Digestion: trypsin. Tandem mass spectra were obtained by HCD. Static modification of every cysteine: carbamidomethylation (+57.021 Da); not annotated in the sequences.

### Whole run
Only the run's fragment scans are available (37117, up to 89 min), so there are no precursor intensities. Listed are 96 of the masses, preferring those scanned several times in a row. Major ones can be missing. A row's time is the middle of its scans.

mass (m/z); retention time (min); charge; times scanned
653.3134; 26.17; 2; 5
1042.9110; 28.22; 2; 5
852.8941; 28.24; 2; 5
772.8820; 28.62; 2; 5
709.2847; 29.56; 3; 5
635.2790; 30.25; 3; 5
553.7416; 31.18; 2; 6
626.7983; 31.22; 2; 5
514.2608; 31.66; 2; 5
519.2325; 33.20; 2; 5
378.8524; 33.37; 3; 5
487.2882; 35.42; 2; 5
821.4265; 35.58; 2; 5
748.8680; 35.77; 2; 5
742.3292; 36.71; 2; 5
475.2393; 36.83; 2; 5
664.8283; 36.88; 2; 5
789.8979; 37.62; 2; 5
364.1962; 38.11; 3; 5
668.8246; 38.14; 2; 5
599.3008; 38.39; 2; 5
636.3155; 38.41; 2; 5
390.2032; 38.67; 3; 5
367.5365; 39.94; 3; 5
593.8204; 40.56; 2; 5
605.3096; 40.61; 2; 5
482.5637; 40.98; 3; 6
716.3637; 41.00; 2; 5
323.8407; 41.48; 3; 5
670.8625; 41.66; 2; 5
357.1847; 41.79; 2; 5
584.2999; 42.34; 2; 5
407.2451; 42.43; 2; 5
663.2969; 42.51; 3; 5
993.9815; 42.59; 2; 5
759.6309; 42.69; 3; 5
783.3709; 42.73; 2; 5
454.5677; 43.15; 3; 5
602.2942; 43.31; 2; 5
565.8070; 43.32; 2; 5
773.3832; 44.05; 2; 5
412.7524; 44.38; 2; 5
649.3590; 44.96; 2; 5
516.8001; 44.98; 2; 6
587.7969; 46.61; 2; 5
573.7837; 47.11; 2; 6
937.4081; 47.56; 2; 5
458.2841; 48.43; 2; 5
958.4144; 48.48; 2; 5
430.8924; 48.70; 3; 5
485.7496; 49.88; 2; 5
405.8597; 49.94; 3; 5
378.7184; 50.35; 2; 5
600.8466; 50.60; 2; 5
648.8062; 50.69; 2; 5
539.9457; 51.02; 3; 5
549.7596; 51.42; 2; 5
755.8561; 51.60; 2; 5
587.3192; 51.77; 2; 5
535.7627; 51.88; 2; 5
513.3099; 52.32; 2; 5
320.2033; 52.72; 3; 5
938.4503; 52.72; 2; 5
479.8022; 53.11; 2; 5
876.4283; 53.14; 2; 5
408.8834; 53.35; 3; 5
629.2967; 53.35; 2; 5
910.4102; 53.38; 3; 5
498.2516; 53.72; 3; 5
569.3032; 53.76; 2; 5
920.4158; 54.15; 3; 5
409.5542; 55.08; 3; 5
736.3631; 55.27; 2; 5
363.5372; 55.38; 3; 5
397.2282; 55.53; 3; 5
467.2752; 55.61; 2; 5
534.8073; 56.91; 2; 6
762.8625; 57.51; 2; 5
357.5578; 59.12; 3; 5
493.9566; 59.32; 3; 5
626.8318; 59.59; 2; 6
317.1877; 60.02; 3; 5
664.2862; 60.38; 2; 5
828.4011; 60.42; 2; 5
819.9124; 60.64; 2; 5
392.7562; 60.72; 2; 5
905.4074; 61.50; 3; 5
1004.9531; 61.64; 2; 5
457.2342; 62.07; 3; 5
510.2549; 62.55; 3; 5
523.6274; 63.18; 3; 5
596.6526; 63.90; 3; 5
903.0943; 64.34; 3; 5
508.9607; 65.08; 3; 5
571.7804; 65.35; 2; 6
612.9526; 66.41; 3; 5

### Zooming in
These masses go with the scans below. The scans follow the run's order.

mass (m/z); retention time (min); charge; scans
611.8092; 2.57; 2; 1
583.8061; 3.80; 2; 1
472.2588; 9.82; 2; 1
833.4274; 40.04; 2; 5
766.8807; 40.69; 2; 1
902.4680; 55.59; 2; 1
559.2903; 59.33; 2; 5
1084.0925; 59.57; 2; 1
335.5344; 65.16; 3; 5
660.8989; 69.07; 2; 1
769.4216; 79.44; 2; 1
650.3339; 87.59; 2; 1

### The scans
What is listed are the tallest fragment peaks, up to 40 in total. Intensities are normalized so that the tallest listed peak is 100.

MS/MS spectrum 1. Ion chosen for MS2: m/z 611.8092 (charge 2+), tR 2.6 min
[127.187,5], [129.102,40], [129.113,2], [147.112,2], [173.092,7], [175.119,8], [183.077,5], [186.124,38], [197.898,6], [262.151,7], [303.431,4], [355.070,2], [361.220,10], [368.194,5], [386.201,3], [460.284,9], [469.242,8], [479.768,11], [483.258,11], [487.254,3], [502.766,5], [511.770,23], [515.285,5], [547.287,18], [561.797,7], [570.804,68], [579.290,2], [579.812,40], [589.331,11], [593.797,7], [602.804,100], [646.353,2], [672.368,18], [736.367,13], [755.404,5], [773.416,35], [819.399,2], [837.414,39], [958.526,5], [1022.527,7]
Shortlist: {"EAGKTM(+15.99)EVVSR": "99%"}
Fragment matches:
[127.187,5] [unassigned], [129.102,40] [unassigned], [129.113,2] [R immonium], [147.112,2] [unassigned], [173.092,7] [a2], [175.119,8] [y1], [183.077,5] [b2-H2O], [186.124,38] [internal-GK], [197.898,6] [unassigned], [262.151,7] [y2], [303.431,4] [unassigned], [355.070,2] [unassigned], [361.220,10] [y3], [368.194,5] [b4-H2O], [386.201,3] [b4], [460.284,9] [y4], [469.242,8] [b5-H2O], [479.768,11] [y9-CH4SO^2+], [483.258,11] [y8^2+], [487.254,3] [b5], [502.766,5] [y9-H2O^2+], [511.770,23] [y9^2+], [515.285,5] [y10-CH4SO^2+], [547.287,18] [y10^2+], [561.797,7] [unassigned], [570.804,68] [unassigned], [579.290,2] [unassigned], [579.812,40] [precursor-CH4SO^2+], [589.331,11] [y5], [593.797,7] [unassigned], [602.804,100] [precursor-H2O^2+], [646.353,2] [unassigned], [672.368,18] [y6-CH4SO], [736.367,13] [y6], [755.404,5] [unassigned], [773.416,35] [y7-CH4SO], [819.399,2] [y7-H2O], [837.414,39] [y7], [958.526,5] [unassigned], [1022.527,7] [y9]

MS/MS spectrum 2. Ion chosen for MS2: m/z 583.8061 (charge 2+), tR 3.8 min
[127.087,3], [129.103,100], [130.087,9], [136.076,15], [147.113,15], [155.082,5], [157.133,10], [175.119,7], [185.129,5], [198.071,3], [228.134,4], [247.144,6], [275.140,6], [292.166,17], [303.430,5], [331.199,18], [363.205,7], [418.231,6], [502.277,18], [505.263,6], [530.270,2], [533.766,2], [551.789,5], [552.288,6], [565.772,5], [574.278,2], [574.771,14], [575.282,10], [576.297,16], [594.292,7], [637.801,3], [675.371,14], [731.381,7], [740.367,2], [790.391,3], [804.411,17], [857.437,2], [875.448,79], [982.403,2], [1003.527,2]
Shortlist: {"YKAEVASSPSK": "99%"}
Fragment matches:
[127.087,3] [unassigned], [129.103,100] [y1-H2O], [130.087,9] [y1-NH3], [136.076,15] [Y immonium], [147.113,15] [y1], [155.082,5] [unassigned], [157.133,10] [unassigned], [175.119,7] [unassigned], [185.129,5] [unassigned], [198.071,3] [unassigned], [228.134,4] [unassigned], [247.144,6] [unassigned], [275.140,6] [b2-NH3], [292.166,17] [b2], [303.430,5] [unassigned], [331.199,18] [y3], [363.205,7] [b3], [418.231,6] [y4], [502.277,18] [y10^2+], [505.263,6] [y5], [530.270,2] [unassigned], [533.766,2] [unassigned], [551.789,5] [unassigned], [552.288,6] [unassigned], [565.772,5] [unassigned], [574.278,2] [unassigned], [574.771,14] [unassigned], [575.282,10] [unassigned], [576.297,16] [y6], [594.292,7] [unassigned], [637.801,3] [unassigned], [675.371,14] [y7], [731.381,7] [b7-H2O], [740.367,2] [unassigned], [790.391,3] [unassigned], [804.411,17] [y8], [857.437,2] [y9-H2O], [875.448,79] [y9], [982.403,2] [unassigned], [1003.527,2] [unassigned]

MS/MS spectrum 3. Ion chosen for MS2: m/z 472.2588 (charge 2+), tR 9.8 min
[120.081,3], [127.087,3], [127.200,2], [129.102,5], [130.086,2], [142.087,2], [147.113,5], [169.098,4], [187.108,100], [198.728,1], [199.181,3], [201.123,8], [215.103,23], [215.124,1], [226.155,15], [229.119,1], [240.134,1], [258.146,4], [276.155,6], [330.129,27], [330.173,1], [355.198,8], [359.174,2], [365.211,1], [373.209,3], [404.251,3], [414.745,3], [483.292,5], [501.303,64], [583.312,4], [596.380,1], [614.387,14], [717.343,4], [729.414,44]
Shortlist: {"DVDIPKEK": "99%"}
Fragment matches:
[120.081,3] [unassigned], [127.087,3] [unassigned], [127.200,2] [unassigned], [129.102,5] [y1-H2O], [130.086,2] [y1-NH3], [142.087,2] [unassigned], [147.113,5] [y1], [169.098,4] [unassigned], [187.108,100] [a2], [198.728,1] [unassigned], [199.181,3] [unassigned], [201.123,8] [internal-DI-CO], [215.103,23] [b2], [215.124,1] [unassigned], [226.155,15] [internal-PK], [229.119,1] [internal-DI], [240.134,1] [unassigned], [258.146,4] [y2-H2O], [276.155,6] [y2], [330.129,27] [b3], [330.173,1] [unassigned], [355.198,8] [internal-PKE], [359.174,2] [unassigned], [365.211,1] [y6^2+], [373.209,3] [unassigned], [404.251,3] [y3], [414.745,3] [y7^2+], [483.292,5] [y4-H2O], [501.303,64] [y4], [583.312,4] [unassigned], [596.380,1] [y5-H2O], [614.387,14] [y5], [717.343,4] [unassigned], [729.414,44] [y6]

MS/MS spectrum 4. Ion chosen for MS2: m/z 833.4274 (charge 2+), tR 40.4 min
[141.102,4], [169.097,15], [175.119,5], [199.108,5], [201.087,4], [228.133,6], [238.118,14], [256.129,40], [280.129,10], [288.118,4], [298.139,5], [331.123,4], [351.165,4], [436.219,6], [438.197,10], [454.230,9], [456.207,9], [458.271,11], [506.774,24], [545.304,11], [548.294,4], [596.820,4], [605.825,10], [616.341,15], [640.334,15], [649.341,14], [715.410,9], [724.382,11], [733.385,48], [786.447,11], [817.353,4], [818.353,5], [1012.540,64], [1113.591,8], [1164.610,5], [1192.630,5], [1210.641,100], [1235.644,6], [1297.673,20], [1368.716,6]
Shortlist: {"EAPASPTPEAVASPVSR": "99%"}
Fragment matches:
[141.102,4] [internal-AP-CO], [169.097,15] [internal-AP], [175.119,5] [y1], [199.108,5] [internal-PT], [201.087,4] [b2], [228.133,6] [unassigned], [238.118,14] [internal-PAS-H2O], [256.129,40] [internal-PAS], [280.129,10] [b3-H2O], [288.118,4] [unassigned], [298.139,5] [b3], [331.123,4] [unassigned], [351.165,4] [b4-H2O], [436.219,6] [unassigned], [438.197,10] [b5-H2O], [454.230,9] [internal-PASPT], [456.207,9] [b5], [458.271,11] [y4], [506.774,24] [y10^2+], [545.304,11] [y5], [548.294,4] [y11-H2O^2+], [596.820,4] [y12-H2O^2+], [605.825,10] [y12^2+], [616.341,15] [y6], [640.334,15] [y13-H2O^2+], [649.341,14] [y13^2+], [715.410,9] [y7], [724.382,11] [y15-H2O^2+], [733.385,48] [y15^2+], [786.447,11] [y8], [817.353,4] [unassigned], [818.353,5] [unassigned], [1012.540,64] [y10], [1113.591,8] [y11], [1164.610,5] [unassigned], [1192.630,5] [y12-H2O], [1210.641,100] [y12], [1235.644,6] [unassigned], [1297.673,20] [y13], [1368.716,6] [y14]

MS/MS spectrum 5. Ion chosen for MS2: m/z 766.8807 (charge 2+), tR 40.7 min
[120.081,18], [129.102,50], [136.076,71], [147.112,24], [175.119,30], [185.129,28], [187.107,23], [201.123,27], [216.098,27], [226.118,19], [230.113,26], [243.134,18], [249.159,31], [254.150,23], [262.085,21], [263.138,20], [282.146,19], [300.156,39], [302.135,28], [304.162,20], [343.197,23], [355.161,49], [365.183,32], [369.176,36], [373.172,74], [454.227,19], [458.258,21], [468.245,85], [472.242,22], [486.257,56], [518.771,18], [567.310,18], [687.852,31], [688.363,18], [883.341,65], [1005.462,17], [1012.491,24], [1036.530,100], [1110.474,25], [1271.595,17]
Shortlist: {"(-17.03)-QAVTNPENTLYATK": "60%"}
Fragment matches:
[120.081,18] [unassigned], [129.102,50] [y1-H2O], [136.076,71] [Y immonium], [147.112,24] [y1], [175.119,30] [unassigned], [185.129,28] [unassigned], [187.107,23] [unassigned], [201.123,27] [unassigned], [216.098,27] [unassigned], [226.118,19] [unassigned], [230.113,26] [unassigned], [243.134,18] [unassigned], [249.159,31] [unassigned], [254.150,23] [a3], [262.085,21] [unassigned], [263.138,20] [unassigned], [282.146,19] [b3], [300.156,39] [unassigned], [302.135,28] [unassigned], [304.162,20] [unassigned], [343.197,23] [unassigned], [355.161,49] [unassigned], [365.183,32] [b4-H2O], [369.176,36] [unassigned], [373.172,74] [unassigned], [454.227,19] [unassigned], [458.258,21] [unassigned], [468.245,85] [unassigned], [472.242,22] [unassigned], [486.257,56] [unassigned], [518.771,18] [y9^2+], [567.310,18] [unassigned], [687.852,31] [unassigned], [688.363,18] [unassigned], [883.341,65] [unassigned], [1005.462,17] [unassigned], [1012.491,24] [unassigned], [1036.530,100] [y9], [1110.474,25] [unassigned], [1271.595,17] [unassigned]

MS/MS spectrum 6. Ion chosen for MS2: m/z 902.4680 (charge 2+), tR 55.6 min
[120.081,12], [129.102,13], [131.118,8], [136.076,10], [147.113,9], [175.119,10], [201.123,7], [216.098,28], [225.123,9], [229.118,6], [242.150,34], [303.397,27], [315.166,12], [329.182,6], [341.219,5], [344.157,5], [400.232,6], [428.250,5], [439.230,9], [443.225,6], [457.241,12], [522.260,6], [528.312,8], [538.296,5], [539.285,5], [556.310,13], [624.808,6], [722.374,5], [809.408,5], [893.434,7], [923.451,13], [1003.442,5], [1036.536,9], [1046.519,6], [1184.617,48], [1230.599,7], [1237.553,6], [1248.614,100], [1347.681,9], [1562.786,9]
Shortlist: {"LQSQVPDLNSSLEM(+15.99)VK": "90%"}
Fragment matches:
[120.081,12] [unassigned], [129.102,13] [y1-H2O], [131.118,8] [unassigned], [136.076,10] [unassigned], [147.113,9] [y1], [175.119,10] [unassigned], [201.123,7] [internal-SL], [216.098,28] [internal-QS], [225.123,9] [b2-NH3], [229.118,6] [internal-DL], [242.150,34] [b2], [303.397,27] [unassigned], [315.166,12] [internal-SQV], [329.182,6] [b3], [341.219,5] [unassigned], [344.157,5] [internal-QSQ], [400.232,6] [unassigned], [428.250,5] [unassigned], [439.230,9] [b4-H2O], [443.225,6] [internal-QSQV], [457.241,12] [b4], [522.260,6] [y4], [528.312,8] [a5], [538.296,5] [b5-H2O], [539.285,5] [b5-NH3], [556.310,13] [b5], [624.808,6] [y11^2+], [722.374,5] [y6], [809.408,5] [y7], [893.434,7] [unassigned], [923.451,13] [y8], [1003.442,5] [unassigned], [1036.536,9] [y9], [1046.519,6] [unassigned], [1184.617,48] [y11-CH4SO], [1230.599,7] [y11-H2O], [1237.553,6] [unassigned], [1248.614,100] [y11], [1347.681,9] [y12], [1562.786,9] [y14]

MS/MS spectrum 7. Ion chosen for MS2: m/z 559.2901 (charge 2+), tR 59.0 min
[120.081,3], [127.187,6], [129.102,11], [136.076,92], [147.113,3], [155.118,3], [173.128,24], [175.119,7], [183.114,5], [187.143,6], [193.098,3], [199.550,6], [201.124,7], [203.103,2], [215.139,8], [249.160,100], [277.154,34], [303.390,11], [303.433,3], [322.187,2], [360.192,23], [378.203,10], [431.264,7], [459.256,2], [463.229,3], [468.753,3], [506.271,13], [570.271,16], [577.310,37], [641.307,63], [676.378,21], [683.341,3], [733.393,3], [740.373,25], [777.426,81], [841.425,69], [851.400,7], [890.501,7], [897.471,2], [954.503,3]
Shortlist: {"YLTVATM(+15.99)FR": "99%"}
Fragment matches:
[120.081,3] [F immonium], [127.187,6] [unassigned], [129.102,11] [unassigned], [136.076,92] [Y immonium], [147.113,3] [unassigned], [155.118,3] [unassigned], [173.128,24] [internal-TV-CO], [175.119,7] [y1], [183.114,5] [internal-TV-H2O], [187.143,6] [internal-LT-CO], [193.098,3] [unassigned], [199.550,6] [unassigned], [201.124,7] [internal-TV], [203.103,2] [unassigned], [215.139,8] [internal-LT], [249.160,100] [a2], [277.154,34] [b2], [303.390,11] [unassigned], [303.433,3] [unassigned], [322.187,2] [y2], [360.192,23] [b3-H2O], [378.203,10] [b3], [431.264,7] [unassigned], [459.256,2] [b4-H2O], [463.229,3] [unassigned], [468.753,3] [y8-H2O^2+], [506.271,13] [y4-CH4SO], [570.271,16] [y4], [577.310,37] [y5-CH4SO], [641.307,63] [y5], [676.378,21] [y6-CH4SO], [683.341,3] [unassigned], [733.393,3] [unassigned], [740.373,25] [y6], [777.426,81] [y7-CH4SO], [841.425,69] [y7], [851.400,7] [unassigned], [890.501,7] [unassigned], [897.471,2] [unassigned], [954.503,3] [y8]

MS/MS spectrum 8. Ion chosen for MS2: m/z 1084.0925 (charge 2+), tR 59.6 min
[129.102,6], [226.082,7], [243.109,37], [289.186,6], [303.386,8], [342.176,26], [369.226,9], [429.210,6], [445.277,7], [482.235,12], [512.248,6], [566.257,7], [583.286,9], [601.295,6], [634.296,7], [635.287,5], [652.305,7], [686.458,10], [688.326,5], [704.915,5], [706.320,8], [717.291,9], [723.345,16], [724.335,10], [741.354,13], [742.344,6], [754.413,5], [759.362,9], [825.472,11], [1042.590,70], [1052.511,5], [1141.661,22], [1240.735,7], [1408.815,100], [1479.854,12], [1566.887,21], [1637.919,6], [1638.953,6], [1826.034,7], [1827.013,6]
Shortlist: {"NQVSTASAPAVVPSGDKIGVAAK": "99%"}
Fragment matches:
[129.102,6] [y1-H2O], [226.082,7] [b2-NH3], [243.109,37] [b2], [289.186,6] [y3], [303.386,8] [unassigned], [342.176,26] [b3], [369.226,9] [unassigned], [429.210,6] [b4], [445.277,7] [y5], [482.235,12] [unassigned], [512.248,6] [b5-H2O], [566.257,7] [unassigned], [583.286,9] [b6-H2O], [601.295,6] [b6], [634.296,7] [unassigned], [635.287,5] [unassigned], [652.305,7] [unassigned], [686.458,10] [y7], [688.326,5] [b7], [704.915,5] [y15^2+], [706.320,8] [unassigned], [717.291,9] [unassigned], [723.345,16] [unassigned], [724.335,10] [unassigned], [741.354,13] [b8-H2O], [742.344,6] [b8-NH3], [754.413,5] [unassigned], [759.362,9] [b8], [825.472,11] [unassigned], [1042.590,70] [y11], [1052.511,5] [unassigned], [1141.661,22] [y12], [1240.735,7] [y13], [1408.815,100] [y15], [1479.854,12] [y16], [1566.887,21] [y17], [1637.919,6] [y18], [1638.953,6] [unassigned], [1826.034,7] [unassigned], [1827.013,6] [unassigned]

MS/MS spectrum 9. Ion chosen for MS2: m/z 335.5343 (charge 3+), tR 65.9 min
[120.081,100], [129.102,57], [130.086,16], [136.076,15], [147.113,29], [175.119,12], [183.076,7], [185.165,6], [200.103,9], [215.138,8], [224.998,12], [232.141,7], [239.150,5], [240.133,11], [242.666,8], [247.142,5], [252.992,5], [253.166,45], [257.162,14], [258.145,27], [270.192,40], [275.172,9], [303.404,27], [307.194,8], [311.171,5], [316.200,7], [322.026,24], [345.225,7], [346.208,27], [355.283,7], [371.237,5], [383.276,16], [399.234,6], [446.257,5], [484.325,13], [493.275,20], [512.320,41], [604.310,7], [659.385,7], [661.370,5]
Shortlist: {"LRLEFAQK": "99%"}
Fragment matches:
[120.081,100] [F immonium], [129.102,57] [y1-H2O], [130.086,16] [y1-NH3], [136.076,15] [unassigned], [147.113,29] [y1], [175.119,12] [unassigned], [183.076,7] [unassigned], [185.165,6] [unassigned], [200.103,9] [internal-AQ], [215.138,8] [unassigned], [224.998,12] [unassigned], [232.141,7] [unassigned], [239.150,5] [unassigned], [240.133,11] [unassigned], [242.666,8] [unassigned], [247.142,5] [y4^2+], [252.992,5] [unassigned], [253.166,45] [b2-NH3], [257.162,14] [y2-H2O], [258.145,27] [y2-NH3], [270.192,40] [b2], [275.172,9] [y2], [303.404,27] [unassigned], [307.194,8] [unassigned], [311.171,5] [unassigned], [316.200,7] [unassigned], [322.026,24] [unassigned], [345.225,7] [unassigned], [346.208,27] [y3], [355.283,7] [a3], [371.237,5] [unassigned], [383.276,16] [b3], [399.234,6] [internal-RLE], [446.257,5] [y7^2+], [484.325,13] [a4], [493.275,20] [y4], [512.320,41] [b4], [604.310,7] [y5-H2O], [659.385,7] [b5], [661.370,5] [unassigned]

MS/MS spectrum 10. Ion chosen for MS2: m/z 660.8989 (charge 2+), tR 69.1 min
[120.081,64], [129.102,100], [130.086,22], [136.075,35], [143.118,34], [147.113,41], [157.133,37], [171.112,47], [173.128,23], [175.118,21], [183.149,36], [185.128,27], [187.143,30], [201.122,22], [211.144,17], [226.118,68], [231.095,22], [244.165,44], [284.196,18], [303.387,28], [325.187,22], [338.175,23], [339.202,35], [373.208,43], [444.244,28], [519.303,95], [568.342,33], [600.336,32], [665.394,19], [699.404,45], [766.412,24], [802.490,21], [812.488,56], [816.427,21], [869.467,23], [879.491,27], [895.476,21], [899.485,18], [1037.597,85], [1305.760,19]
Shortlist: {"GLLPQIVGVAPEK": "99%"}
Fragment matches:
[120.081,64] [unassigned], [129.102,100] [y1-H2O], [130.086,22] [y1-NH3], [136.075,35] [unassigned], [143.118,34] [a2], [147.113,41] [y1], [157.133,37] [unassigned], [171.112,47] [b2], [173.128,23] [unassigned], [175.118,21] [unassigned], [183.149,36] [unassigned], [185.128,27] [unassigned], [187.143,30] [unassigned], [201.122,22] [unassigned], [211.144,17] [unassigned], [226.118,68] [unassigned], [231.095,22] [unassigned], [244.165,44] [unassigned], [284.196,18] [b3], [303.387,28] [unassigned], [325.187,22] [internal-GVAP], [338.175,23] [unassigned], [339.202,35] [internal-LPQ], [373.208,43] [y3], [444.244,28] [y4], [519.303,95] [y10^2+], [568.342,33] [unassigned], [600.336,32] [y6], [665.394,19] [unassigned], [699.404,45] [y7], [766.412,24] [unassigned], [802.490,21] [unassigned], [812.488,56] [y8], [816.427,21] [unassigned], [869.467,23] [unassigned], [879.491,27] [unassigned], [895.476,21] [unassigned], [899.485,18] [unassigned], [1037.597,85] [y10], [1305.760,19] [unassigned]

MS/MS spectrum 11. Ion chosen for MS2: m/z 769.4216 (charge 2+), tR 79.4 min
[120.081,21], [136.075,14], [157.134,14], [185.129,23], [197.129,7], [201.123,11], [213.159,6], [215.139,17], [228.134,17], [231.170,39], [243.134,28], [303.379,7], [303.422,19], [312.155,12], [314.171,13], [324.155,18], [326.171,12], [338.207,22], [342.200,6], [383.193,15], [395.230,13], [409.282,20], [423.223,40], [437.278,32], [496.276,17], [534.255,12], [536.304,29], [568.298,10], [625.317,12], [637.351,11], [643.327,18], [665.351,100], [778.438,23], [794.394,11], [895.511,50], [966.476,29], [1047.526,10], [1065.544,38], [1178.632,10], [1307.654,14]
Shortlist: {"LAESIEPPEVLEIV": "99%"}
Fragment matches:
[120.081,21] [unassigned], [136.075,14] [unassigned], [157.134,14] [a2], [185.129,23] [b2], [197.129,7] [unassigned], [201.123,11] [unassigned], [213.159,6] [y2-H2O], [215.139,17] [unassigned], [228.134,17] [unassigned], [231.170,39] [y2], [243.134,28] [unassigned], [303.379,7] [unassigned], [303.422,19] [unassigned], [312.155,12] [unassigned], [314.171,13] [b3], [324.155,18] [internal-EPP], [326.171,12] [internal-PEV], [338.207,22] [unassigned], [342.200,6] [y3-H2O], [383.193,15] [b4-H2O], [395.230,13] [unassigned], [409.282,20] [unassigned], [423.223,40] [internal-PPEV], [437.278,32] [unassigned], [496.276,17] [b5-H2O], [534.255,12] [unassigned], [536.304,29] [internal-PPEVL], [568.298,10] [internal-PEVLE], [625.317,12] [b6-H2O], [637.351,11] [unassigned], [643.327,18] [b6], [665.351,100] [internal-PPEVLE], [778.438,23] [unassigned], [794.394,11] [unassigned], [895.511,50] [y8], [966.476,29] [b9], [1047.526,10] [b10-H2O], [1065.544,38] [b10], [1178.632,10] [b11], [1307.654,14] [b12]

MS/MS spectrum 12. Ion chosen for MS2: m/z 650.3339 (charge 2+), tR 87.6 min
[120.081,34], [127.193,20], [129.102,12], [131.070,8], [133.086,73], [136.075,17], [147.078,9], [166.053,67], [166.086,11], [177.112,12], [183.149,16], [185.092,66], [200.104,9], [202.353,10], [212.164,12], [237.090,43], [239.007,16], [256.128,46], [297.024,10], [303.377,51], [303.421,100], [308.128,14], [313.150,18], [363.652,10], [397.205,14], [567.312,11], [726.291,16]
Shortlist: none found

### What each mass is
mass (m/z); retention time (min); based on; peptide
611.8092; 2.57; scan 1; EAGKTM(+15.99)EVVSR
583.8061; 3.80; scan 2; YKAEVASSPSK
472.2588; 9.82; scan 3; DVDIPKEK
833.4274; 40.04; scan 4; EAPASPTPEAVASPVSR
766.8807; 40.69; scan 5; (-17.03)-QAVTNPENTLYATK (uncertain)
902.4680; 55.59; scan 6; LQSQVPDLNSSLEM(+15.99)VK
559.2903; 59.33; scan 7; YLTVATM(+15.99)FR
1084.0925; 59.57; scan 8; NQVSTASAPAVVPSGDKIGVAAK
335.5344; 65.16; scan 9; LRLEFAQK
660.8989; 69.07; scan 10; GLLPQIVGVAPEK
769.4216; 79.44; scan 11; LAESIEPPEVLEIV
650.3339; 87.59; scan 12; no label